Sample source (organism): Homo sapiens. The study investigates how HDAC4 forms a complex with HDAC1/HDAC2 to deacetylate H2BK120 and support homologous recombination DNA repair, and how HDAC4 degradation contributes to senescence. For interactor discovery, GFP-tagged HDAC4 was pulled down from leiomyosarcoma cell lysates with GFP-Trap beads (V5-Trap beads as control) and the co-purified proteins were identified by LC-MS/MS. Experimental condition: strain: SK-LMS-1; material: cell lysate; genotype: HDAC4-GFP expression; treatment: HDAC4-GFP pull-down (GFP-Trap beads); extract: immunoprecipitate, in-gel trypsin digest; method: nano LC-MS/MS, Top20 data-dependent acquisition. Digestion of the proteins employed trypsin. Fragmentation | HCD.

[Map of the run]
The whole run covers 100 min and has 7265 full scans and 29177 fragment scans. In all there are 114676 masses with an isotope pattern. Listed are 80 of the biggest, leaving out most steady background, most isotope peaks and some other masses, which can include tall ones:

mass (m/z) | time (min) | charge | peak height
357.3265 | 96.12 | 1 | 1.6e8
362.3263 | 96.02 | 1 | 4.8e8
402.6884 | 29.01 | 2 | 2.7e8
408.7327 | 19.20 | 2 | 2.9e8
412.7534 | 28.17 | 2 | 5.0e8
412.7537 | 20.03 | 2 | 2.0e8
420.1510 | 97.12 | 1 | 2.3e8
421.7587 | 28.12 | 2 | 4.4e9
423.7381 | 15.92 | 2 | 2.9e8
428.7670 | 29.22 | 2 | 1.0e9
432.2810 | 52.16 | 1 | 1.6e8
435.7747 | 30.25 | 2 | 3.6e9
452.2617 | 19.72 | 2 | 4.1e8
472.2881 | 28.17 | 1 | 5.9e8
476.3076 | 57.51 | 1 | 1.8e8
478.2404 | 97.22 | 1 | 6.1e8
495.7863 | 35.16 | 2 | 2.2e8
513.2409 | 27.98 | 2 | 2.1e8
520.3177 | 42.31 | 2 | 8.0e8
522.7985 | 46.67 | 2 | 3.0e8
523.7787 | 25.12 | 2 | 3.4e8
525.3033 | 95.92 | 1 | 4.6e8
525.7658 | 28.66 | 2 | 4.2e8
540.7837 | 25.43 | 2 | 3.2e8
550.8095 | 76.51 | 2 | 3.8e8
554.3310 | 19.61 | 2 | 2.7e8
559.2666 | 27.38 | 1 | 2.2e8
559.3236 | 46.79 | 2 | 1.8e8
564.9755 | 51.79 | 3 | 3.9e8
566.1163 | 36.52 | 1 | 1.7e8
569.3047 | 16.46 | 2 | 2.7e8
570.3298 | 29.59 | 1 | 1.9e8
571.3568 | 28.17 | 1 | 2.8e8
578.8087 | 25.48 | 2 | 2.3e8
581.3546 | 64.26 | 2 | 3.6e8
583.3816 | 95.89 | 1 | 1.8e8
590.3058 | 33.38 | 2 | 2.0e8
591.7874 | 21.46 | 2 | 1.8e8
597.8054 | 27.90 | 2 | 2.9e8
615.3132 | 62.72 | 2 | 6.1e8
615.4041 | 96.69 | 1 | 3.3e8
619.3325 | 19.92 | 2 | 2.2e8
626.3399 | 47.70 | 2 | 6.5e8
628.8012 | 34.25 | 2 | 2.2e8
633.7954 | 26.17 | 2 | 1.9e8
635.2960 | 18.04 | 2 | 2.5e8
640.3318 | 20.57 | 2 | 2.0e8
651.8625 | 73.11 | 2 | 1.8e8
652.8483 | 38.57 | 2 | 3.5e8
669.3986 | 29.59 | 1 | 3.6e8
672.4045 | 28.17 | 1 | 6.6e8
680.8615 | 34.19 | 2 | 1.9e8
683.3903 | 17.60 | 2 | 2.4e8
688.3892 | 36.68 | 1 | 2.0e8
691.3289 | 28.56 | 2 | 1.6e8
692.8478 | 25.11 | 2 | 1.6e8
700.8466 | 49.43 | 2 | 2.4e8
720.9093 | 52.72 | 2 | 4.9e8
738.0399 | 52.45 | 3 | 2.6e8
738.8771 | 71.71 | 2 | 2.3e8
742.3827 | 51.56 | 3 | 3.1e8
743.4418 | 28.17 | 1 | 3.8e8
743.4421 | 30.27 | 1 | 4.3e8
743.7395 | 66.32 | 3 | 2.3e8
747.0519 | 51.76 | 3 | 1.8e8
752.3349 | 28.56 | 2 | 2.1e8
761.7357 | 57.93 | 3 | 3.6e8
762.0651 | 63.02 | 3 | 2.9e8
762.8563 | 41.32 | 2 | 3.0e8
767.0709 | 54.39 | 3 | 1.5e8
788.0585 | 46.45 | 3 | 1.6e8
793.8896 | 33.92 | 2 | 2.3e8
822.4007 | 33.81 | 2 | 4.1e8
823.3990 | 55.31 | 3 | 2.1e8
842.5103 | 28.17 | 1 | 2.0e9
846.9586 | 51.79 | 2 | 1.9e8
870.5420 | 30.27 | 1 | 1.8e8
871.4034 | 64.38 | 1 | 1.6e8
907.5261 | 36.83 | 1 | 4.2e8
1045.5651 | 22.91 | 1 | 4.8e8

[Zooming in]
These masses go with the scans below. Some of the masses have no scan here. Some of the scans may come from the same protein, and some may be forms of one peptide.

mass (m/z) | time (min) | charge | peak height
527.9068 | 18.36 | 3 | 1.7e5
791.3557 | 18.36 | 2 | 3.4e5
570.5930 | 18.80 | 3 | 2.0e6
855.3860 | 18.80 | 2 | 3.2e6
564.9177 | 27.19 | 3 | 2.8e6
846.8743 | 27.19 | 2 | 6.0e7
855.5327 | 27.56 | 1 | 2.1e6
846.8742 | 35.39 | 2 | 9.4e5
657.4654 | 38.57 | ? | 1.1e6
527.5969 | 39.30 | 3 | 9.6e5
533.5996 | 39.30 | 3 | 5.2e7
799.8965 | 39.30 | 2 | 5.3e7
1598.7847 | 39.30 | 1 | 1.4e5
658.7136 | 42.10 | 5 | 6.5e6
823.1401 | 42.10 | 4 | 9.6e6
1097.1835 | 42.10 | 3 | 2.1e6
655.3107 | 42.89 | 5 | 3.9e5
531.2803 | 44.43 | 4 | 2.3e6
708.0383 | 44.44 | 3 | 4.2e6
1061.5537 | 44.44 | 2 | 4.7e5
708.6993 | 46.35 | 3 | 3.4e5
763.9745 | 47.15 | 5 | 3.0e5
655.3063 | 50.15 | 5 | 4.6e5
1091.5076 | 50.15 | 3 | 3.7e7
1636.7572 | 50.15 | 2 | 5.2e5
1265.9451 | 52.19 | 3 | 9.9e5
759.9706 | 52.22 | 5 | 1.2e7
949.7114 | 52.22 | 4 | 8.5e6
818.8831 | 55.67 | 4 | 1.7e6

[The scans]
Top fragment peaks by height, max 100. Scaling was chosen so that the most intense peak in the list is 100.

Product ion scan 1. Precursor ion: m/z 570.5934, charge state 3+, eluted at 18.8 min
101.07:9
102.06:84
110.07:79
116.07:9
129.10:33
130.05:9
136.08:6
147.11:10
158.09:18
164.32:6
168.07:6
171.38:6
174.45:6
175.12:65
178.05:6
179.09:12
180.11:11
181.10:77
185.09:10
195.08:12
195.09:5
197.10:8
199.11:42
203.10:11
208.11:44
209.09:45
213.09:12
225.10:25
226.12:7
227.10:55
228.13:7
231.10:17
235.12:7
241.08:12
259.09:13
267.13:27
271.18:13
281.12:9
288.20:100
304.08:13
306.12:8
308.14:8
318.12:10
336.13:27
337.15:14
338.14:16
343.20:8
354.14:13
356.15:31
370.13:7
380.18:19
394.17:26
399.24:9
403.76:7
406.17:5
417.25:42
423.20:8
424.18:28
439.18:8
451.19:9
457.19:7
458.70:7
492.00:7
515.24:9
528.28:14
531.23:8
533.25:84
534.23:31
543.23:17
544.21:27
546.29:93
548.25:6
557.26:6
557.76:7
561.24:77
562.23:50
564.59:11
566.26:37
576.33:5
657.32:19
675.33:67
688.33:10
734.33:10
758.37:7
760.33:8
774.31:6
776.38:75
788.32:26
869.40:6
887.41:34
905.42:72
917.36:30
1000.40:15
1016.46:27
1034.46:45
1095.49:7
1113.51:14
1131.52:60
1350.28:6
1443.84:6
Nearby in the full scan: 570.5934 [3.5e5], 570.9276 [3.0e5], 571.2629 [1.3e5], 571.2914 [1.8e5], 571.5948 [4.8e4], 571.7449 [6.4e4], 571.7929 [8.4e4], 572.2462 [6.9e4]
Peptide call: QPESHPEETEEELR, probability 0.99
Protein: Histone deacetylase 4 (HDAC4, P56524)
Annotated peaks: 101.07 -> a1, 102.06 -> imm. E, 110.07 -> imm. H, 158.09 -> y1-17, 175.12 -> y1, 197.10 -> int(SH-28), 199.11 -> int(PE-28), 203.10 -> int(ET-28), 208.11 -> b2-18, 209.09 -> b2-17, 213.09 -> int(ET-18), 225.10 -> int(SH), 226.12 -> b2, 227.10 -> int(PE), 231.10 -> int(ET), 235.12 -> int(HP), 241.08 -> int(EE-18), 259.09 -> int(EE), 271.18 -> y2-17, 281.12 -> b5-18^2, 288.20 -> y2, 336.13 -> int(ESH-18), 337.15 -> b3-18, 338.14 -> b3-17, 354.14 -> int(ESH), 356.15 -> int(PEE), 394.17 -> b7-18^2, 399.24 -> y3-18, 417.25 -> y3, 424.18 -> b4-18, 451.19 -> int(PESH), 457.19 -> int(PEET), 458.70 -> b8-18^2, 528.28 -> y4-18, 546.29 -> y4, 557.26 -> y9-18^2, 557.76 -> y9-18^2 iso1, 561.24 -> b5-18, 562.23 -> b5-17, 564.59 -> precursor-18^3, 566.26 -> y9^2, 657.32 -> y5-18, 675.33 -> y5, 758.37 -> y6-18, 776.38 -> y6, 788.32 -> b7-17, 887.41 -> y7-18, 905.42 -> y7, 917.36 -> b8-17, 1016.46 -> y8-18, 1034.46 -> y8, 1113.51 -> y9-18, 1131.52 -> y9

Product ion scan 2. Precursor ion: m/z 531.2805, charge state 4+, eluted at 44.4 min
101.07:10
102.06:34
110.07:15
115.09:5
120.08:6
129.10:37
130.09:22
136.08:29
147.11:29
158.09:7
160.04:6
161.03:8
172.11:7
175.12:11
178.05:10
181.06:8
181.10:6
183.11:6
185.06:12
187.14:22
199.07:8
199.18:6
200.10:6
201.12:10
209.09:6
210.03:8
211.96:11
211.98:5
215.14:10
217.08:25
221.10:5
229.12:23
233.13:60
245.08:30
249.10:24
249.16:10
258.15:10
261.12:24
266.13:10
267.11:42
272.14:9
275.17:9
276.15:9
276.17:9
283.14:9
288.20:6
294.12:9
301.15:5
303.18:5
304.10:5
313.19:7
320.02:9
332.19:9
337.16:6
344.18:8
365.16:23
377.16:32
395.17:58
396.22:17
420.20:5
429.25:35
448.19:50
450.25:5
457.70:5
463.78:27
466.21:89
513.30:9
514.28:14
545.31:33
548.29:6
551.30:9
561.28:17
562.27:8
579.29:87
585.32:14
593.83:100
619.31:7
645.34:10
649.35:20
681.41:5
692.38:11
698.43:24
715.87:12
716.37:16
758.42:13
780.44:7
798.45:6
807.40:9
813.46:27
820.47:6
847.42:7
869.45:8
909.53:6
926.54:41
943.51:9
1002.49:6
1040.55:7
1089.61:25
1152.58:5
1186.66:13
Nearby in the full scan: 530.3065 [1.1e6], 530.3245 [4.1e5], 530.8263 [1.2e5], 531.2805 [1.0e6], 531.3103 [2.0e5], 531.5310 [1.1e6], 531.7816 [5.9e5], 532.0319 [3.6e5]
Peptide call: EHQALLDEPYLDRLPGQK, probability 0.99
Protein: Histone deacetylase 4 (HDAC4, P56524)
Annotated peaks: 101.07 -> imm. Q, 102.06 -> a1, 110.07 -> imm. H, 129.10 -> y1-18, 130.09 -> y1-17, 136.08 -> imm. Y, 147.11 -> y1, 172.11 -> int(QA-28), 200.10 -> int(QA), 201.12 -> int(LD-28), 217.08 -> int(DE-28), 229.12 -> int(LD), 233.13 -> int(PY-28), 245.08 -> int(DE), 249.10 -> b2-18, 258.15 -> y2-17, 261.12 -> int(PY), 266.13 -> int(HQ), 267.11 -> b2, 272.14 -> int(DR), 275.17 -> y2, 283.14 -> int(PGQ), 313.19 -> int(QAL), 332.19 -> y3, 337.16 -> int(HQA), 377.16 -> b3-18, 395.17 -> b3, 396.22 -> y10^3, 429.25 -> y4, 448.19 -> b4-18, 450.25 -> int(HQAL), 463.78 -> y8^2, 466.21 -> b4, 545.31 -> y9^2, 548.29 -> int(YLDR), 551.30 -> a5, 561.28 -> b5-18, 579.29 -> b5, 585.32 -> y10-17^2, 593.83 -> y10^2, 645.34 -> int(PYLDR), 649.35 -> y11-18^2, 681.41 -> y6-17, 692.38 -> b6, 698.43 -> y6, 715.87 -> y12^2, 716.37 -> y12^2 iso1, 758.42 -> int(PYLDRL), 807.40 -> b7, 813.46 -> y7, 926.54 -> y8, 1089.61 -> y9, 1186.66 -> y10

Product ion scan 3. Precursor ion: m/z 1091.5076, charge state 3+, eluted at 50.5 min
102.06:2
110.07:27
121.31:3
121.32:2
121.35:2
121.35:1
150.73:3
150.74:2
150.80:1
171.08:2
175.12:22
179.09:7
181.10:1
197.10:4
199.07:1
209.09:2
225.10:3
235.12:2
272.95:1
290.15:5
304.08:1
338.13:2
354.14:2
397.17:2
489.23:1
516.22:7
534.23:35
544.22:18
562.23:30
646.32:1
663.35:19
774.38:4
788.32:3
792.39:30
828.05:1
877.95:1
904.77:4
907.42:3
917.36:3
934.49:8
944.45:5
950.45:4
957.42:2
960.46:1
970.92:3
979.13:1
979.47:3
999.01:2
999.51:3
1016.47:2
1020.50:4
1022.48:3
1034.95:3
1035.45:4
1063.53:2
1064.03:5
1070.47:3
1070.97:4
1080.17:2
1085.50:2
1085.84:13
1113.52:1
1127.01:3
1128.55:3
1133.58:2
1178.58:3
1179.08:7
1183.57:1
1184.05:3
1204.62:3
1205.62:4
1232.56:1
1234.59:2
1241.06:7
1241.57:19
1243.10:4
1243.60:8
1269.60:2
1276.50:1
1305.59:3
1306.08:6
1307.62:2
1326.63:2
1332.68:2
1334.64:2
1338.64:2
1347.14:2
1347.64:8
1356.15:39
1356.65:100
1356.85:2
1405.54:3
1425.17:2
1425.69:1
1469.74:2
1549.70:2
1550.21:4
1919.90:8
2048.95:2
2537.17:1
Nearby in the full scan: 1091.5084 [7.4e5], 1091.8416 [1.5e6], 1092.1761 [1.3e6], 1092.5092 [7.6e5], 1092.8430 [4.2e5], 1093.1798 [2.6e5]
Peptide call: [Gln->pyro-Glu]-QPESHPEETEEELREHQALLDEPYLDR, probability 0.99
Protein: Histone deacetylase 4 (HDAC4, P56524)
Annotated peaks: 102.06 -> imm. E, 110.07 -> imm. H, 175.12 -> y1, 181.10 -> a2, 197.10 -> int(SH-28), 209.09 -> b2, 225.10 -> int(SH), 235.12 -> int(HP), 290.15 -> y2, 338.13 -> b3, 354.14 -> int(ESH), 489.23 -> int(PYLD), 534.23 -> a5, 544.22 -> b5-18, 562.23 -> b5, 646.32 -> y5-17, 663.35 -> y5, 774.38 -> y6-18, 788.32 -> b7, 792.39 -> y6, 877.95 -> y14^2, 907.42 -> y7, 917.36 -> b8, 934.49 -> y15^2, 970.92 -> b16^2, 979.13 -> y24^3, 979.47 -> y24^3 iso1, 999.01 -> y16^2, 999.51 -> y16^2 iso1, 1020.50 -> y8, 1034.95 -> b17^2, 1035.45 -> b17^2 iso1, 1063.53 -> y17^2, 1064.03 -> y17^2 iso1, 1070.47 -> b18^2, 1070.97 -> b18^2 iso1, 1085.50 -> precursor-18^3, 1085.84 -> precursor-17^3, 1127.01 -> b19^2, 1133.58 -> y9, 1178.58 -> y19^2, 1179.08 -> y19^2 iso1, 1204.62 -> y10, 1205.62 -> y10 iso1, 1232.56 -> b21-17^2, 1234.59 -> y20-17^2, 1241.06 -> b21^2, 1241.57 -> b21^2 iso1, 1243.10 -> y20^2, 1243.60 -> y20^2 iso1, 1276.50 -> b11, 1305.59 -> b22^2, 1306.08 -> b22^2 iso1, 1307.62 -> y21^2, 1332.68 -> y11, 1347.14 -> y22-18^2, 1347.64 -> y22-17^2, 1356.15 -> y22^2, 1356.65 -> y22^2 iso1, 1405.54 -> b12, 1469.74 -> y12, 1549.70 -> b26^2, 1550.21 -> b26^2 iso1

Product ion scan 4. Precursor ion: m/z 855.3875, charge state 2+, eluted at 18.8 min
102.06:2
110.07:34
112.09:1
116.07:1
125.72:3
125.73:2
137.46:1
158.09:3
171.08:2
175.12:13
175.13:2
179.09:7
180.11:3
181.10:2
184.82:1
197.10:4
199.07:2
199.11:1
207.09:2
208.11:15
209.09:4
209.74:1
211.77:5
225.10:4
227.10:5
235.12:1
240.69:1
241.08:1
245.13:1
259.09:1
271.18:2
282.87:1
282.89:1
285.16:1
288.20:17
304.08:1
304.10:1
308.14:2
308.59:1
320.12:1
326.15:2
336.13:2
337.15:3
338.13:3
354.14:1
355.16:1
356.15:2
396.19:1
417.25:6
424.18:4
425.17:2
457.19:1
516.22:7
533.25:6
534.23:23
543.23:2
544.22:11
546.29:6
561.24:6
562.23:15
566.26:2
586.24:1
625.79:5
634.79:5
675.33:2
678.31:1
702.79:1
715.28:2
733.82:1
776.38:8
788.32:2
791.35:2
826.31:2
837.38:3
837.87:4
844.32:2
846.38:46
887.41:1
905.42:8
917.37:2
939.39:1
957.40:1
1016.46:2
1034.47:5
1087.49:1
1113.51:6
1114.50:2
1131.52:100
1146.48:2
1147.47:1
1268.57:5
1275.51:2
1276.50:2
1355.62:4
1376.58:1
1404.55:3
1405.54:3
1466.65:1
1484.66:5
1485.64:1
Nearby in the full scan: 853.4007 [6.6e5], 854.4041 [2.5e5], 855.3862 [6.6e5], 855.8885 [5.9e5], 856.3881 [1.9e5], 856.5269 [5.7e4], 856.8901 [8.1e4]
Same neutral mass as scan 1, in a different charge state and at about the same time. The peaks in common include scan 1's y3, y4, y5, y6, y7, y8, y9 and y9^2.
Peptide call: QPESHPEETEEELR, probability 0.99
Protein: Histone deacetylase 4 (HDAC4, P56524)
Annotated peaks: 102.06 -> imm. E, 110.07 -> imm. H, 112.09 -> imm. R-17, 158.09 -> y1-17, 175.12 -> y1, 197.10 -> int(SH-28), 199.11 -> int(PE-28), 207.09 -> int(SH-18), 208.11 -> b2-18, 209.09 -> b2-17, 225.10 -> int(SH), 227.10 -> int(PE), 235.12 -> int(HP), 241.08 -> int(EE-18), 259.09 -> int(EE), 271.18 -> y2-17, 288.20 -> y2, 336.13 -> int(ESH-18), 337.15 -> b3-18, 338.13 -> b3-17, 354.14 -> int(ESH), 355.16 -> b3, 356.15 -> int(PEE), 417.25 -> y3, 424.18 -> b4-18, 425.17 -> b4-17, 457.19 -> int(PEET), 546.29 -> y4, 561.24 -> b5-18, 562.23 -> b5-17, 566.26 -> y9^2, 586.24 -> int(PEETE), 625.79 -> y10-18^2, 634.79 -> y10^2, 675.33 -> y5, 678.31 -> y11^2, 702.79 -> b12-18^2, 715.28 -> int(PEETEE), 733.82 -> y12-18^2, 776.38 -> y6, 788.32 -> b7-17, 791.35 -> y13^2, 846.38 -> precursor-18^2, 887.41 -> y7-18, 905.42 -> y7, 917.37 -> b8-17, 1016.46 -> y8-18, 1034.47 -> y8, 1113.51 -> y9-18, 1114.50 -> y9-17, 1131.52 -> y9, 1268.57 -> y10, 1275.51 -> b11-18, 1276.50 -> b11-17, 1355.62 -> y11, 1404.55 -> b12-18, 1405.54 -> b12-17, 1466.65 -> y12-18, 1484.66 -> y12

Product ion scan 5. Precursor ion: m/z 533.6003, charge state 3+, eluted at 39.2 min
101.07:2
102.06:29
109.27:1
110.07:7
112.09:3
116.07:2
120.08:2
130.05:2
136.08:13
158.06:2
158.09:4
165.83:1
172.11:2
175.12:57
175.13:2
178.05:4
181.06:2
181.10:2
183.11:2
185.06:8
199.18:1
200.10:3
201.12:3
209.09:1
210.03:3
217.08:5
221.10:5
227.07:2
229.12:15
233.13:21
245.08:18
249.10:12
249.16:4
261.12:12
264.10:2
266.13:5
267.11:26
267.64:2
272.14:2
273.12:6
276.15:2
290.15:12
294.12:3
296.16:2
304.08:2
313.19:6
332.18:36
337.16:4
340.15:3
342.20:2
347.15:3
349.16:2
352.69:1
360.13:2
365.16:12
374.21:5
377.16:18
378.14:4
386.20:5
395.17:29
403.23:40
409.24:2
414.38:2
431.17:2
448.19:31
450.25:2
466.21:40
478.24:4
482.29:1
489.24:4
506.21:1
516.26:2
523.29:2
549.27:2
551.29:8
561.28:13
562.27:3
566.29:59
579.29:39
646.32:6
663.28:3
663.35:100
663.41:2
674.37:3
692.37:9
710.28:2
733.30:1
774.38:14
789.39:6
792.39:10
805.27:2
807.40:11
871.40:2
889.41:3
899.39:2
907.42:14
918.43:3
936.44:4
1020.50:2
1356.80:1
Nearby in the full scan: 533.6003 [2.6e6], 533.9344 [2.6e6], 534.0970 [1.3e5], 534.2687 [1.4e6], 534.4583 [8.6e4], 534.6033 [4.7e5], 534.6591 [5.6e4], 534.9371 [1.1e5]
Compared with scan 2, this peptide measures about 523.31 Da lighter. Recurring here: that scan's b2, b3, b4, b5, b6 and b7. Moved by the same mass: that scan's y6 to 175.12 (y1 here), y7 to 290.15 (y2 here), y8 to 403.23 (y3 here), y9 to 566.29 (y4 here), y10 to 663.35 (y5 here).
Peptide call: EHQALLDEPYLDR, probability 0.99
Protein: Histone deacetylase 4 (HDAC4, P56524)
Annotated peaks: 101.07 -> imm. Q, 102.06 -> a1, 110.07 -> imm. H, 112.09 -> imm. R-17, 136.08 -> imm. Y, 158.09 -> y1-17, 172.11 -> int(QA-28), 175.12 -> y1, 200.10 -> int(QA), 201.12 -> int(LD-28), 217.08 -> int(DE-28), 227.07 -> int(DE-18), 229.12 -> int(LD), 233.13 -> int(PY-28), 245.08 -> int(DE), 249.10 -> b2-18, 261.12 -> int(PY), 266.13 -> int(HQ), 267.11 -> b2, 272.14 -> y2-18, 273.12 -> y2-17, 290.15 -> y2, 313.19 -> int(QAL), 332.18 -> y5^2, 337.16 -> int(HQA), 342.20 -> int(LLD), 374.21 -> int(PYL), 377.16 -> b3-18, 378.14 -> b3-17, 386.20 -> y3-17, 395.17 -> b3, 403.23 -> y3, 448.19 -> b4-18, 450.25 -> int(HQAL), 466.21 -> b4, 489.24 -> int(PYLD), 549.27 -> y4-17, 551.29 -> a5, 561.28 -> b5-18, 562.27 -> b5-17, 566.29 -> y4, 579.29 -> b5, 646.32 -> y5-17, 663.35 -> y5, 674.37 -> b6-18, 692.37 -> b6, 774.38 -> y6-18, 789.39 -> b7-18, 792.39 -> y6, 807.40 -> b7, 889.41 -> y7-18, 907.42 -> y7, 918.43 -> b8-18, 936.44 -> b8, 1020.50 -> y8

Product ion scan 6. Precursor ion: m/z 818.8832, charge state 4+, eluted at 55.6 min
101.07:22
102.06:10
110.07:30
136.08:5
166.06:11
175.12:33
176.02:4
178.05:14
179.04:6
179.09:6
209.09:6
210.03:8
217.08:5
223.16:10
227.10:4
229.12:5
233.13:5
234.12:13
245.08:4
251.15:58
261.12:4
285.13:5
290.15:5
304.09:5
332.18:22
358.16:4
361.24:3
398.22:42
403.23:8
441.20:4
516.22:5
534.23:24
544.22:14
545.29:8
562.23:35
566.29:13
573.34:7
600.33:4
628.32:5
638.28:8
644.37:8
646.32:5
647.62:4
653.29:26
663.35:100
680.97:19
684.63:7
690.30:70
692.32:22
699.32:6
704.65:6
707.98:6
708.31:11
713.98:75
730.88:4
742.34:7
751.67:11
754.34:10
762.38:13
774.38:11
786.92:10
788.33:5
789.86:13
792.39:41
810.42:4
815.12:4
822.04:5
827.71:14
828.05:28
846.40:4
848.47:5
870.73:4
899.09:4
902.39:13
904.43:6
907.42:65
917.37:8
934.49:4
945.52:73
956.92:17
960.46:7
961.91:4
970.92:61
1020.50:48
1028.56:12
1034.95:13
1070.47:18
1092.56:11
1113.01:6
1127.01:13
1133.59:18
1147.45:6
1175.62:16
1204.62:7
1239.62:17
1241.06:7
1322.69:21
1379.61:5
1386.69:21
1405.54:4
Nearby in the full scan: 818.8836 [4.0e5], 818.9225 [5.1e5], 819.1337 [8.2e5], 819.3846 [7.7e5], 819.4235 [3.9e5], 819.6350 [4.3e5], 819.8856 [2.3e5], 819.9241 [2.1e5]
Same neutral mass as scan 3, in a different charge state, but 5 min later. Recurring here: that scan's y2, y5, y6, y7, y8, y9, y10 and y15^2.
Peptide call: [Gln->pyro-Glu]-QPESHPEETEEELREHQALLDEPYLDR, probability 0.99
Protein: Histone deacetylase 4 (HDAC4, P56524)
Annotated peaks: 101.07 -> imm. Q, 102.06 -> imm. E, 110.07 -> imm. H, 136.08 -> imm. Y, 175.12 -> y1, 209.09 -> b2, 217.08 -> int(ES), 227.10 -> int(PE), 229.12 -> int(LD), 233.13 -> int(PY-28), 245.08 -> int(DE), 261.12 -> int(PY), 290.15 -> y2, 332.18 -> y5^2, 358.16 -> int(LDE), 403.23 -> y3, 534.23 -> a5, 544.22 -> b5-18, 562.23 -> b5, 566.29 -> y4, 646.32 -> y5-17, 647.62 -> b16^3, 663.35 -> y5, 690.30 -> b17^3, 713.98 -> b18^3, 751.67 -> b19^3, 774.38 -> y6-18, 788.33 -> b7, 792.39 -> y6, 827.71 -> b21^3, 828.05 -> b21^3 iso1, 870.73 -> b22^3, 902.39 -> b15^2, 904.43 -> y22^3, 907.42 -> y7, 917.37 -> b8, 934.49 -> y15^2, 961.91 -> b16-18^2, 970.92 -> b16^2, 1020.50 -> y8, 1034.95 -> b17^2, 1070.47 -> b18^2, 1127.01 -> b19^2, 1133.59 -> y9, 1147.45 -> b10, 1204.62 -> y10, 1241.06 -> b21^2, 1405.54 -> b12

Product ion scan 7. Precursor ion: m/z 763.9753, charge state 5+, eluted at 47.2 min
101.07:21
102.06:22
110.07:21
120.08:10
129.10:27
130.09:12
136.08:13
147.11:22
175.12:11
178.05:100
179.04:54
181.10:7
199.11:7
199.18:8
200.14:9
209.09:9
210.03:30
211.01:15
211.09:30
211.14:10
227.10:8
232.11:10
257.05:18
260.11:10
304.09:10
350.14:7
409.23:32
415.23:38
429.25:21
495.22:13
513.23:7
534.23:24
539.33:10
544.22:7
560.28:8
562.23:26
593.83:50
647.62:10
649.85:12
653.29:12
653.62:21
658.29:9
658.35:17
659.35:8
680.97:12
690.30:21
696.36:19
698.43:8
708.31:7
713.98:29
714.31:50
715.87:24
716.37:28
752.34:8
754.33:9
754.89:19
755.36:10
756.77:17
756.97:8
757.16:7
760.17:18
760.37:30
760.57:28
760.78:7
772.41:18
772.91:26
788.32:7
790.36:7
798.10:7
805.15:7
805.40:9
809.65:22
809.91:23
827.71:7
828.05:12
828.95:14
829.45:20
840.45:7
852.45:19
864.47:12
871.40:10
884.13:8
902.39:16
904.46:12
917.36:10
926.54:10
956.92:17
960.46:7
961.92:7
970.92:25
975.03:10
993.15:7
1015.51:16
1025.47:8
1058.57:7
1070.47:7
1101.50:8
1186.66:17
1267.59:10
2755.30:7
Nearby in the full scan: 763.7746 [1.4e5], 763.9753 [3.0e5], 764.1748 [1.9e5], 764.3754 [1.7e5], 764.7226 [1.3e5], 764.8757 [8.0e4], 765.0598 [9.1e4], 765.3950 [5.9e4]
Peptide call: Q[Deamidated]PESHPEETEEELREHQALLDEPYLDRLPGQK as its M+2 isotope, probability 0.75; else QPESHPEETEEELREHQALLDEPYLDRLPGQK as its M+3 isotope, probability 0.15
Either deamidation, or the instrument picked a heavier isotope.
Protein: Histone deacetylase 4 (HDAC4, P56524)
Annotated peaks (best match): 101.07 -> imm. Q, 102.06 -> a1, 110.07 -> imm. H, 129.10 -> y1-18, 130.09 -> y1-17, 136.08 -> imm. Y, 147.11 -> y1, 199.11 -> a2, 209.09 -> b2-18, 227.10 -> b2, 429.25 -> y4, 562.23 -> b5-18, 593.83 -> y10^2, 653.62 -> b16^3, 658.35 -> y11^2, 698.43 -> y6, 715.87 -> y12^2, 716.37 -> y12^2 iso1, 760.17 -> precursor-17^5, 760.37 -> precursor-17^5 iso1, 760.57 -> precursor-17^5 iso2, 760.78 -> precursor-17^5 iso3, 772.41 -> y13^2, 772.91 -> y13^2 iso1, 788.32 -> b7-18, 828.95 -> y14^2, 829.45 -> y14^2 iso1, 864.47 -> y15^2, 902.39 -> b15-18^2, 917.36 -> b8-18, 926.54 -> y8, 970.92 -> b16-18^2, 1070.47 -> b18-18^2, 1186.66 -> y10

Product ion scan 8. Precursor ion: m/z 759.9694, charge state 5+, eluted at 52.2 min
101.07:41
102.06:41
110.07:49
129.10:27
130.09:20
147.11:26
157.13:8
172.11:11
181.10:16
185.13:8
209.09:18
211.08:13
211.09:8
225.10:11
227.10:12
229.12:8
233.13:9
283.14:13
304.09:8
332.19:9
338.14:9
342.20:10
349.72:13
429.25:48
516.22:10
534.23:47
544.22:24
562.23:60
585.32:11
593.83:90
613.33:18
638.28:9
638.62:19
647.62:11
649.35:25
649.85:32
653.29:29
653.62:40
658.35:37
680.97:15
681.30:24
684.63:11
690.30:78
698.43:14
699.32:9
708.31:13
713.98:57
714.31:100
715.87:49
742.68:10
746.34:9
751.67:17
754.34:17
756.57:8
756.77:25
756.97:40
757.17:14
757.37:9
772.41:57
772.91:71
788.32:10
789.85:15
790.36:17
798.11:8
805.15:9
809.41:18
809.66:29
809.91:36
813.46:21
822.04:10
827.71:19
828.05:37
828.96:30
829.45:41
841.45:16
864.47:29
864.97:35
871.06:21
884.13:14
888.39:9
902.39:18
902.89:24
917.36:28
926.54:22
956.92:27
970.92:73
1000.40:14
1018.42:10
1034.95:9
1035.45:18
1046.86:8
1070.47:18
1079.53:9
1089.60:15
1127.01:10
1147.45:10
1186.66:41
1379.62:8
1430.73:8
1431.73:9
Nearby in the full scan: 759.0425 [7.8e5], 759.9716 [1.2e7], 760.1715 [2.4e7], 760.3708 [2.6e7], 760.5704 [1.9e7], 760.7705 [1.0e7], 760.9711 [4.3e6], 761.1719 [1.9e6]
Compared with scan 6, this peptide measures about 523.31 Da heavier. The peaks in common include that scan's b16^3, b17^2, b17^3, b18^2, b18^3, b19^2, b19^3 and b21^3. Shifted by that mass: that scan's y1 to 698.43 (y6 here), y2 to 813.46 (y7 here), y3 to 926.54 (y8 here), y4 to 1089.60 (y9 here), y5 to 1186.66 (y10 here).
Peptide call: [Gln->pyro-Glu]-QPESHPEETEEELREHQALLDEPYLDRLPGQK, probability 0.99
Protein: Histone deacetylase 4 (HDAC4, P56524)
Annotated peaks: 101.07 -> imm. Q, 102.06 -> imm. E, 110.07 -> imm. H, 129.10 -> y1-18, 130.09 -> y1-17, 147.11 -> y1, 157.13 -> int(AL-28), 181.10 -> a2, 185.13 -> int(AL), 209.09 -> b2, 225.10 -> int(SH), 227.10 -> int(PE), 229.12 -> int(LD), 283.14 -> int(PGQ), 332.19 -> y3, 338.14 -> b3, 342.20 -> int(LLD), 349.72 -> y6^2, 429.25 -> y4, 534.23 -> a5, 544.22 -> b5-18, 562.23 -> b5, 585.32 -> y10-17^2, 593.83 -> y10^2, 647.62 -> b16^3, 649.35 -> y11-18^2, 649.85 -> y11-18^2 iso1, 658.35 -> y11^2, 690.30 -> b17^3, 698.43 -> y6, 713.98 -> b18^3, 714.31 -> b18^3 iso1, 715.87 -> y12^2, 751.67 -> b19^3, 756.57 -> precursor-17^5, 756.77 -> precursor-17^5 iso1, 756.97 -> precursor-17^5 iso2, 757.17 -> precursor-17^5 iso3, 772.41 -> y13^2, 772.91 -> y13^2 iso1, 788.32 -> b7, 813.46 -> y7, 827.71 -> b21^3, 828.05 -> b21^3 iso1, 828.96 -> y14^2, 829.45 -> y14^2 iso1, 864.47 -> y15^2, 864.97 -> y15^2 iso1, 902.39 -> b15^2, 902.89 -> b15^2 iso1, 917.36 -> b8, 926.54 -> y8, 970.92 -> b16^2, 1000.40 -> b9-18, 1018.42 -> b9, 1034.95 -> b17^2, 1035.45 -> b17^2 iso1, 1070.47 -> b18^2, 1089.60 -> y9, 1127.01 -> b19^2, 1147.45 -> b10, 1186.66 -> y10, 1430.73 -> y12, 1431.73 -> y24-17^2

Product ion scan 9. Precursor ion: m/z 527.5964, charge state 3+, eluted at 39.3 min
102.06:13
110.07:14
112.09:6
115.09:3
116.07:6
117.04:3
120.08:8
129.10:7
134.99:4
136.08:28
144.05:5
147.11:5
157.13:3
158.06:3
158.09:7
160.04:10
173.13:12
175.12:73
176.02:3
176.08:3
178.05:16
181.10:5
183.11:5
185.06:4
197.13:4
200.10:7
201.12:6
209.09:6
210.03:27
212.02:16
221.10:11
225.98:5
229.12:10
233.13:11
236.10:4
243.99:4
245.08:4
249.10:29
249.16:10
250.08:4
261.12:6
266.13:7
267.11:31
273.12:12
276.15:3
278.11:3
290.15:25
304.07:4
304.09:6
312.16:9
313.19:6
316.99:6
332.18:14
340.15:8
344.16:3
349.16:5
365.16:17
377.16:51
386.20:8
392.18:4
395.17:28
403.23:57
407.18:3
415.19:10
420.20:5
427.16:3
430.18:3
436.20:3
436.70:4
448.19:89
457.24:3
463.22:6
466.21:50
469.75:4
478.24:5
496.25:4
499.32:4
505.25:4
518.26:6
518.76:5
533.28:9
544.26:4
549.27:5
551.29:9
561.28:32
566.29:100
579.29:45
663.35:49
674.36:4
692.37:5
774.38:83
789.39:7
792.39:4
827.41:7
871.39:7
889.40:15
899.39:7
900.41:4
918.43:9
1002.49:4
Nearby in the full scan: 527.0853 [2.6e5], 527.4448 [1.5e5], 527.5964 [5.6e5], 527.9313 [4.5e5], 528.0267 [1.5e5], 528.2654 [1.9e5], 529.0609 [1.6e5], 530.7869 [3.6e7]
Compared with scan 5, the neutral mass is about 18.01 Da lighter. The peaks in common include that scan's b6, y1, y2, y3, y4, y5, y5^2 and y6. Moved by the same mass: scan 5's b7 to 789.39, b8 to 918.43, y7 to 889.40, y8 to 1002.49.
Peptide call: EHQALLD[Dehydrated]EPYLDR, probability 0.65; else EHQALLDE[Dehydrated]PYLDR, probability 0.25
The fragments leave the site open.
Protein: Histone deacetylase 4 (HDAC4, P56524)
Annotated peaks (best match): 102.06 -> a1, 110.07 -> imm. H, 112.09 -> imm. R-17, 136.08 -> imm. Y, 158.09 -> y1-17, 175.12 -> y1, 200.10 -> int(QA), 201.12 -> int(LD-28), 229.12 -> int(LD), 233.13 -> int(PY-28), 249.10 -> b2-18, 261.12 -> int(PY), 266.13 -> int(HQ), 267.11 -> b2, 273.12 -> y2-17, 290.15 -> y2, 313.19 -> int(QAL), 332.18 -> y5^2, 340.15 -> int(LD[Dehydrated]E), 377.16 -> b3-18, 386.20 -> y3-17, 392.18 -> int(YLD), 395.17 -> b3, 403.23 -> y3, 436.20 -> y7-18^2, 448.19 -> b4-18, 466.21 -> b4, 549.27 -> y4-17, 551.29 -> a5, 561.28 -> b5-18, 566.29 -> y4, 579.29 -> b5, 663.35 -> y5, 674.36 -> b6-18, 692.37 -> b6, 774.38 -> y6-18, 789.39 -> b7, 792.39 -> y6, 871.39 -> y7-18, 889.40 -> y7, 918.43 -> b8, 1002.49 -> y8

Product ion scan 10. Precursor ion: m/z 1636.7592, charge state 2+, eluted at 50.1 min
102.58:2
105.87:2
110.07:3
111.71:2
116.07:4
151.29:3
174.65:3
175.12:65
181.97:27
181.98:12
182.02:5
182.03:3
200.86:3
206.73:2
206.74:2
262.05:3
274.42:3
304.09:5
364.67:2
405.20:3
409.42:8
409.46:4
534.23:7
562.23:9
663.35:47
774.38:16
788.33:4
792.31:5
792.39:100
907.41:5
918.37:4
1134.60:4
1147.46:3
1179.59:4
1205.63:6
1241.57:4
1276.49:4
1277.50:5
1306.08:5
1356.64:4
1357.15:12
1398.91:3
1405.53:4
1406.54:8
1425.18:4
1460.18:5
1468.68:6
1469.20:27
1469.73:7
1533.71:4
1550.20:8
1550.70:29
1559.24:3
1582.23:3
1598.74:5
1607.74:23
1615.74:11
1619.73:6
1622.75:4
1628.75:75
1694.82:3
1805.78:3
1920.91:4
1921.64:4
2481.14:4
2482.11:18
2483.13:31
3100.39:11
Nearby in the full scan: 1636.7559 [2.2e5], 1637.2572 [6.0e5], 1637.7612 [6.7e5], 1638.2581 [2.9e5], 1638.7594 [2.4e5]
The same neutral mass as scan 6, at another charge, but 5 min earlier. Recurring here: that scan's b5, b7, b10, b12, y1, y5, y6 and y7.
Peptide call: [Gln->pyro-Glu]-QPESHPEETEEELREHQALLDEPYLDR, probability 0.90
Protein: Histone deacetylase 4 (HDAC4, P56524)
Annotated peaks: 110.07 -> imm. H, 175.12 -> y1, 534.23 -> a5, 562.23 -> b5, 663.35 -> y5, 774.38 -> y6-18, 788.33 -> b7, 792.39 -> y6, 907.41 -> y7, 1147.46 -> b10, 1276.49 -> b11, 1277.50 -> b11 iso1, 1405.53 -> b12, 1469.73 -> y12, 2481.14 -> b21

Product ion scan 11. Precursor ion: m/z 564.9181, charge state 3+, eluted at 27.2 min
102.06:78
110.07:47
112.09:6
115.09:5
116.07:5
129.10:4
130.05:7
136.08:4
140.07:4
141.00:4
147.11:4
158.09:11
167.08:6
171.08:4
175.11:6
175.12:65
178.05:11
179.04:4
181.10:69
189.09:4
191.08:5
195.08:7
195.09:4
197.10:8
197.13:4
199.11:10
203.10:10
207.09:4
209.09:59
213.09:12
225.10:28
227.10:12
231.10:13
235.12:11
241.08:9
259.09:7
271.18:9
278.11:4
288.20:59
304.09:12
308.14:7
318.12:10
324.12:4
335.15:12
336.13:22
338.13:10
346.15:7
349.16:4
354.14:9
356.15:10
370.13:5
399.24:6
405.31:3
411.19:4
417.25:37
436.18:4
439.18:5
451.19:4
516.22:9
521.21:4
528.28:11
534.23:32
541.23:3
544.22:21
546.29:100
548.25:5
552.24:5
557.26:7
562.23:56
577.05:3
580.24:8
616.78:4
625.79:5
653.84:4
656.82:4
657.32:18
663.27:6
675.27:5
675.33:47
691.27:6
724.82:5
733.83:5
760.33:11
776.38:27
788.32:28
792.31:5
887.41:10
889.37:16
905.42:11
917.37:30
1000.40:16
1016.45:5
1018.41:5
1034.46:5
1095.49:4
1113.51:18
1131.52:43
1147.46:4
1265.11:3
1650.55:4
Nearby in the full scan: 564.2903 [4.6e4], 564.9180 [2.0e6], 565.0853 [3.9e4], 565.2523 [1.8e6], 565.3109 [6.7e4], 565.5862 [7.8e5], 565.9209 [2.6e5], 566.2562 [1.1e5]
Relative to scan 1, this peptide measures about 17.03 Da lighter. The peaks in common include scan 1's y2, y3, y4, y5, y6, y7, y8 and y9. Shifted by that mass: scan 1's b2 to 209.09.
Peptide call: [Gln->pyro-Glu]-QPESHPEETEEELR, probability 0.99
Protein: Histone deacetylase 4 (HDAC4, P56524)
Annotated peaks: 102.06 -> imm. E, 110.07 -> imm. H, 112.09 -> imm. R-17, 158.09 -> y1-17, 175.12 -> y1, 181.10 -> a2, 191.08 -> b2-18, 197.10 -> int(SH-28), 199.11 -> int(PE-28), 203.10 -> int(ET-28), 207.09 -> int(SH-18), 209.09 -> b2, 213.09 -> int(ET-18), 225.10 -> int(SH), 227.10 -> int(PE), 231.10 -> int(ET), 235.12 -> int(HP), 241.08 -> int(EE-18), 259.09 -> int(EE), 271.18 -> y2-17, 288.20 -> y2, 336.13 -> int(ESH-18), 338.13 -> b3, 354.14 -> int(ESH), 356.15 -> int(PEE), 399.24 -> y3-18, 417.25 -> y3, 451.19 -> int(PESH), 528.28 -> y4-18, 534.23 -> a5, 544.22 -> b5-18, 546.29 -> y4, 548.25 -> int(PESHP), 557.26 -> y9-18^2, 562.23 -> b5, 625.79 -> y10-18^2, 657.32 -> y5-18, 675.33 -> y5, 733.83 -> y12-18^2, 760.33 -> a7, 776.38 -> y6, 788.32 -> b7, 887.41 -> y7-18, 889.37 -> a8, 905.42 -> y7, 917.37 -> b8, 1000.40 -> b9-18, 1016.45 -> y8-18, 1018.41 -> b9, 1034.46 -> y8, 1113.51 -> y9-18, 1131.52 -> y9, 1147.46 -> b10

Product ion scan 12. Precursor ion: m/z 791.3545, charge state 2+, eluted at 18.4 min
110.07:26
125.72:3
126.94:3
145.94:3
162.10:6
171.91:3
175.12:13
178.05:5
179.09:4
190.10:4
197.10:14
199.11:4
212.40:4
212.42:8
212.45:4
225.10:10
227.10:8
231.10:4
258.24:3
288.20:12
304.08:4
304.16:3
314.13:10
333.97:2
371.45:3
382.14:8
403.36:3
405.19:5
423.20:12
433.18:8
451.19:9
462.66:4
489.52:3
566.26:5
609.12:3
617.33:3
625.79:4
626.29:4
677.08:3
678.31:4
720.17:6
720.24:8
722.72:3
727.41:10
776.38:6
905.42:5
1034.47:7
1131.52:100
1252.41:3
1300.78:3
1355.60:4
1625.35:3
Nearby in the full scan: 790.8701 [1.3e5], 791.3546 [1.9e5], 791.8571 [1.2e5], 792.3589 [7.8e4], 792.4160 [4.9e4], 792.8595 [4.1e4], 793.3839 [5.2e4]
Against scan 1, this peptide measures about 128.06 Da lighter. Shared peaks include that scan's y1, y2, y6, y7, y8, y9 and y9^2.
Peptide call: PESHPEETEEELR, probability 0.99
Protein: Histone deacetylase 4 (HDAC4, P56524)
Annotated peaks: 110.07 -> imm. H, 175.12 -> y1, 197.10 -> int(SH-28), 199.11 -> a2, 225.10 -> int(SH), 227.10 -> b2, 231.10 -> int(ET), 288.20 -> y2, 314.13 -> b3, 423.20 -> a4, 433.18 -> b4-18, 451.19 -> b4, 566.26 -> y9^2, 625.79 -> y10-18^2, 626.29 -> y10-18^2 iso1, 678.31 -> y11^2, 776.38 -> y6, 905.42 -> y7, 1034.47 -> y8, 1131.52 -> y9, 1355.60 -> y11

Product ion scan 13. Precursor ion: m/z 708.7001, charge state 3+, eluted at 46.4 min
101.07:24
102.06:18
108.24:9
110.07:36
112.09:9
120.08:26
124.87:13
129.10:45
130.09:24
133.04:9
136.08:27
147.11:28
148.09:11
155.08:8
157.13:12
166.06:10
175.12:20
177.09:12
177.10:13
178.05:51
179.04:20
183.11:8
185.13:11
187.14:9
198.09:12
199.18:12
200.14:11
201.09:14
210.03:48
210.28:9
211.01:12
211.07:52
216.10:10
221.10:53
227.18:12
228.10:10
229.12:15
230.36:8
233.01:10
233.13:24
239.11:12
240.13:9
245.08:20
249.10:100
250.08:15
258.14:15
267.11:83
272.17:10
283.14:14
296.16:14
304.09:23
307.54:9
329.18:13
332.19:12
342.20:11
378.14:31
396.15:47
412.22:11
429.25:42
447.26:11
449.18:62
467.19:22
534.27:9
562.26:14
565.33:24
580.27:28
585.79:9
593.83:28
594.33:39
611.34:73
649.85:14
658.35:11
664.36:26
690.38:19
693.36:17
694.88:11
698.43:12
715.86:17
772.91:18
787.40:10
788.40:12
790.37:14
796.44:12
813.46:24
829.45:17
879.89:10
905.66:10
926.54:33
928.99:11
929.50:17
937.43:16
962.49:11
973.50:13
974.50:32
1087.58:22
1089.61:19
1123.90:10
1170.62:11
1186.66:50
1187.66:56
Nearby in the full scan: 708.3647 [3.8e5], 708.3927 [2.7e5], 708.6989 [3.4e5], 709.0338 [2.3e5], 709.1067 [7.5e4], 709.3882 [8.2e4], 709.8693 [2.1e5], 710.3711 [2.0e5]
Peptide call: EHQ[Deamidated]ALLDEPYLDRLPGQK as its M+1 isotope, probability 0.90
Protein: Histone deacetylase 4 (HDAC4, P56524)
Annotated peaks: 101.07 -> imm. Q, 102.06 -> a1, 110.07 -> imm. H, 112.09 -> imm. R-17, 129.10 -> y1-18, 130.09 -> y1-17, 136.08 -> imm. Y, 147.11 -> y1, 155.08 -> int(PG), 157.13 -> int(AL-28), 185.13 -> int(AL), 199.18 -> int(LL-28), 201.09 -> int(Q[Deamidated]A), 227.18 -> int(LL), 229.12 -> int(LD), 239.11 -> a2, 245.08 -> int(DE), 249.10 -> b2-18, 258.14 -> y2-17, 267.11 -> b2, 283.14 -> int(PGQ), 332.19 -> y3, 342.20 -> int(LLD), 378.14 -> b3-18, 396.15 -> b3, 412.22 -> y4-17, 429.25 -> y4, 449.18 -> b4-18, 467.19 -> b4, 562.26 -> b5-18, 580.27 -> b5, 593.83 -> y10^2, 594.33 -> y10^2 iso1, 658.35 -> y11^2, 693.36 -> b6, 698.43 -> y6, 715.86 -> y12^2, 790.37 -> b7-18, 796.44 -> y7-17, 813.46 -> y7, 926.54 -> y8, 928.99 -> y16^2, 929.50 -> y16^2 iso1, 937.43 -> b8, 1089.61 -> y9, 1186.66 -> y10, 1187.66 -> y10 iso1

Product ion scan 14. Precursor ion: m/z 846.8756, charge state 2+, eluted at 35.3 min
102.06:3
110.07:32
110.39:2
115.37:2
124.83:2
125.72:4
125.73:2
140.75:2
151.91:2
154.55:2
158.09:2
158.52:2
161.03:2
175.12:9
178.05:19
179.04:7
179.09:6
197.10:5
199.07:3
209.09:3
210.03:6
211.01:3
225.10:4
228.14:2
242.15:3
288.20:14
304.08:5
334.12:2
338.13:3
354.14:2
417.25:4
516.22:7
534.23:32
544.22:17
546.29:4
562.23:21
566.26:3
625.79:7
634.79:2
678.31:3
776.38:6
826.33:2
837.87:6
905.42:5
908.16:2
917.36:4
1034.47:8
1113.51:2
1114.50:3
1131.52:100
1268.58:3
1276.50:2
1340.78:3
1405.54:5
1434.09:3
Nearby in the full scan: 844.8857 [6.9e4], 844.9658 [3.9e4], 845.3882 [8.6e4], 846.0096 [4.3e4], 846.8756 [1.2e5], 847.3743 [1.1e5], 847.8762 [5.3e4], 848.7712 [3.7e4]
The same neutral mass as scan 11, in a different charge state, but 8 min later. Recurring here: that scan's y1, y2, y3, y4, y6, y7, y8 and y9.
Peptide call: [Gln->pyro-Glu]-QPESHPEETEEELR, probability 0.99
Protein: Histone deacetylase 4 (HDAC4, P56524)
Annotated peaks: 102.06 -> imm. E, 110.07 -> imm. H, 158.09 -> y1-17, 175.12 -> y1, 197.10 -> int(SH-28), 209.09 -> b2, 225.10 -> int(SH), 288.20 -> y2, 338.13 -> b3, 354.14 -> int(ESH), 417.25 -> y3, 534.23 -> a5, 544.22 -> b5-18, 546.29 -> y4, 562.23 -> b5, 566.26 -> y9^2, 625.79 -> y10-18^2, 634.79 -> y10^2, 678.31 -> y11^2, 776.38 -> y6, 837.87 -> precursor-18^2, 905.42 -> y7, 917.36 -> b8, 1034.47 -> y8, 1113.51 -> y9-18, 1114.50 -> y9-18 iso1, 1131.52 -> y9, 1268.58 -> y10, 1276.50 -> b11, 1405.54 -> b12

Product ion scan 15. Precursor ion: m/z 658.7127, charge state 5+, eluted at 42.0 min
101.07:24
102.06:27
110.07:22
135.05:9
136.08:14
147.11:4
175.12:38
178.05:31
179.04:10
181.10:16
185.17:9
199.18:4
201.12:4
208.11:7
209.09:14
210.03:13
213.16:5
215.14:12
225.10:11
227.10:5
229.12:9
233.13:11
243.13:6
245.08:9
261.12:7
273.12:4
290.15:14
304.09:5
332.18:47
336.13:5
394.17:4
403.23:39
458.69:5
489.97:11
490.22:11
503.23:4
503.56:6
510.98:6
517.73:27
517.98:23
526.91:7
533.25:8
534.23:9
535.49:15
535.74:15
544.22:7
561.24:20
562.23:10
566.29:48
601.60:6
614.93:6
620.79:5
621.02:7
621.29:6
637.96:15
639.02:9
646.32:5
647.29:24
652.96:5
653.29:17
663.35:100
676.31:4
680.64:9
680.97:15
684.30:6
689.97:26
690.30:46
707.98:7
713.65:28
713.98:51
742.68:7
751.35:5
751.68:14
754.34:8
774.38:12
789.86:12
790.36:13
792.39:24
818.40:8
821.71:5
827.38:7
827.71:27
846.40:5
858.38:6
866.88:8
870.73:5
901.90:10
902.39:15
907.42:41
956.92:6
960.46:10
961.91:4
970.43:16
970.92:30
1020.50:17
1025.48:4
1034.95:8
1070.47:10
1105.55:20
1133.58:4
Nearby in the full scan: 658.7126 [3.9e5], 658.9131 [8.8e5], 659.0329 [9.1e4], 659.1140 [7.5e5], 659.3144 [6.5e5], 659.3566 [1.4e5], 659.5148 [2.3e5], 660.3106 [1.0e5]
Relative to scan 10, this peptide measures about 17.02 Da heavier. The peaks in common include scan 10's y1, y5, y6 and y7.
Peptide call: QPESHPEETEEELREHQALLDEPYLDR, probability 0.90
Protein: Histone deacetylase 4 (HDAC4, P56524)
Annotated peaks: 101.07 -> a1, 102.06 -> imm. E, 110.07 -> imm. H, 136.08 -> imm. Y, 175.12 -> y1, 201.12 -> int(LD-28), 208.11 -> b2-18, 209.09 -> b2-17, 215.14 -> int(EL-28), 225.10 -> int(SH), 227.10 -> int(PE), 229.12 -> int(LD), 233.13 -> int(PY-28), 243.13 -> int(EL), 245.08 -> int(DE), 261.12 -> int(PY), 273.12 -> y2-17, 290.15 -> y2, 332.18 -> y5^2, 394.17 -> b7-18^2, 403.23 -> y3, 458.69 -> b8-18^2, 561.24 -> b5-18, 562.23 -> b5-17, 566.29 -> y4, 646.32 -> y5-17, 653.29 -> b16^3, 663.35 -> y5, 676.31 -> b6, 774.38 -> y6-18, 792.39 -> y6, 901.90 -> b15-18^2, 902.39 -> b15-17^2, 907.42 -> y7, 970.43 -> b16-18^2, 970.92 -> b16-17^2, 1020.50 -> y8, 1034.95 -> b17-17^2, 1070.47 -> b18-17^2, 1133.58 -> y9

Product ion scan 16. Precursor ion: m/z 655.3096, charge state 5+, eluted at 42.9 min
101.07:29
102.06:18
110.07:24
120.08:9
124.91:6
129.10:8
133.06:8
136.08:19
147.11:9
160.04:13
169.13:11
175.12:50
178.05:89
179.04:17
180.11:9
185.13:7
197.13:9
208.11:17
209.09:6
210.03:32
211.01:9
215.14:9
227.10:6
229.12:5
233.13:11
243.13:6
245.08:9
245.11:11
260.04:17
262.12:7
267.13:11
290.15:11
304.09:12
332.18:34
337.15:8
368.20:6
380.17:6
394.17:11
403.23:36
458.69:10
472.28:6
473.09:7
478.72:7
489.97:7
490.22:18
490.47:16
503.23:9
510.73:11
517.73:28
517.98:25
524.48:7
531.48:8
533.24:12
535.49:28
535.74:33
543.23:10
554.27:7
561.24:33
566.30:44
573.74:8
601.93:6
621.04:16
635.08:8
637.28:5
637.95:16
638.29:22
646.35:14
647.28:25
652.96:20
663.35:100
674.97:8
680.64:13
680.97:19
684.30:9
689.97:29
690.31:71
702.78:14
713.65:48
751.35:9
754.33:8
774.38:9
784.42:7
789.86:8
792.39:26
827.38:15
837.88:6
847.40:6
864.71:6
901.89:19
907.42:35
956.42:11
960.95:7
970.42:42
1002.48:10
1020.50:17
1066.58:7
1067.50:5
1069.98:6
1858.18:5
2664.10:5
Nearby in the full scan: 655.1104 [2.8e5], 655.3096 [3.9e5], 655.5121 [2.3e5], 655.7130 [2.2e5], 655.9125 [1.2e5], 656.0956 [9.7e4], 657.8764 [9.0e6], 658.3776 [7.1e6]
Peptide call: QPESHPEETEEELREHQ[Ammonia-loss]ALLDEPYLDR, probability 0.30
Protein: Histone deacetylase 4 (HDAC4, P56524), if the peptide is right
Annotated peaks: 101.07 -> a1, 102.06 -> imm. E, 110.07 -> imm. H, 136.08 -> imm. Y, 175.12 -> y1, 185.13 -> int(AL), 208.11 -> b2-18, 209.09 -> b2-17, 215.14 -> int(EL-28), 227.10 -> int(PE), 229.12 -> int(LD), 243.13 -> int(EL), 245.08 -> int(DE), 290.15 -> y2, 332.18 -> y5^2, 337.15 -> b3-18, 394.17 -> b7-18^2, 403.23 -> y3, 458.69 -> b8-18^2, 561.24 -> b5-18, 566.30 -> y4, 573.74 -> b10-18^2, 663.35 -> y5, 690.31 -> b17^3, 702.78 -> b12-18^2, 774.38 -> y6-18, 792.39 -> y6, 837.88 -> b14-17^2, 901.89 -> b15-18^2, 907.42 -> y7, 970.42 -> b16-18^2, 1002.48 -> y8-18, 1020.50 -> y8

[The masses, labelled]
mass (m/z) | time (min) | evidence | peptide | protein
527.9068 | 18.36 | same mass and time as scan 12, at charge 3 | PESHPEETEEELR | HDAC4
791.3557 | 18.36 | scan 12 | PESHPEETEEELR | HDAC4
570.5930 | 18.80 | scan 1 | QPESHPEETEEELR | HDAC4
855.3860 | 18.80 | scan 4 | QPESHPEETEEELR | HDAC4
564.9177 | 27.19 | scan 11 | [Gln->pyro-Glu]-QPESHPEETEEELR | HDAC4
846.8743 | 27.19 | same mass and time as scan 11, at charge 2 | [Gln->pyro-Glu]-QPESHPEETEEELR | HDAC4
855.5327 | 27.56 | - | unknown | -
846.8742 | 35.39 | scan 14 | [Gln->pyro-Glu]-QPESHPEETEEELR | HDAC4
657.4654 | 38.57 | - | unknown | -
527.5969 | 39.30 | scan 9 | EHQALLD[Dehydrated]EPYLDR (site uncertain) | HDAC4
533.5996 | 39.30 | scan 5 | EHQALLDEPYLDR | HDAC4
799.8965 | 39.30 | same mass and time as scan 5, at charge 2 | EHQALLDEPYLDR | HDAC4
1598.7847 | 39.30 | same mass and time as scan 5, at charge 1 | EHQALLDEPYLDR | HDAC4
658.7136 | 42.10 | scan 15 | QPESHPEETEEELREHQALLDEPYLDR | HDAC4
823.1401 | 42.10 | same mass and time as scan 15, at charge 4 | QPESHPEETEEELREHQALLDEPYLDR | HDAC4
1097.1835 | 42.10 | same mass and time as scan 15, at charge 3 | QPESHPEETEEELREHQALLDEPYLDR | HDAC4
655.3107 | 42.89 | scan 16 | QPESHPEETEEELREHQ[Ammonia-loss]ALLDEPYLDR (only a guess) | HDAC4, if the peptide is right
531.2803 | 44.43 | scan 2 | EHQALLDEPYLDRLPGQK | HDAC4
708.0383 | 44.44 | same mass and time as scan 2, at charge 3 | EHQALLDEPYLDRLPGQK | HDAC4
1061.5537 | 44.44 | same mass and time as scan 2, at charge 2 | EHQALLDEPYLDRLPGQK | HDAC4
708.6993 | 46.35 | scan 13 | EHQ[Deamidated]ALLDEPYLDRLPGQK as its M+1 isotope | HDAC4
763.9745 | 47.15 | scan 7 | Q[Deamidated]PESHPEETEEELREHQALLDEPYLDRLPGQK as its M+2 isotope (uncertain) | HDAC4
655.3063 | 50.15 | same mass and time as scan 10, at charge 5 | [Gln->pyro-Glu]-QPESHPEETEEELREHQALLDEPYLDR | HDAC4
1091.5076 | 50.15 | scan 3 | [Gln->pyro-Glu]-QPESHPEETEEELREHQALLDEPYLDR | HDAC4
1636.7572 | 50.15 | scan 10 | [Gln->pyro-Glu]-QPESHPEETEEELREHQALLDEPYLDR | HDAC4
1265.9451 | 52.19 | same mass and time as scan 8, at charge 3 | [Gln->pyro-Glu]-QPESHPEETEEELREHQALLDEPYLDRLPGQK | HDAC4
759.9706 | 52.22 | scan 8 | [Gln->pyro-Glu]-QPESHPEETEEELREHQALLDEPYLDRLPGQK | HDAC4
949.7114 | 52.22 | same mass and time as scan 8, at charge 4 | [Gln->pyro-Glu]-QPESHPEETEEELREHQALLDEPYLDRLPGQK | HDAC4
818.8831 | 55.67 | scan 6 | [Gln->pyro-Glu]-QPESHPEETEEELREHQALLDEPYLDR | HDAC4

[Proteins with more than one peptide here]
- Scans 1, 2, 3, 4, 5, 6, 7, 8, 9, 10, 11, 12, 13, 14 and 15: 6 peptides of Histone deacetylase 4 (HDAC4, P56524). These scans cover residues 517-548 of its 1084 residues. Scan 16 may belong here too.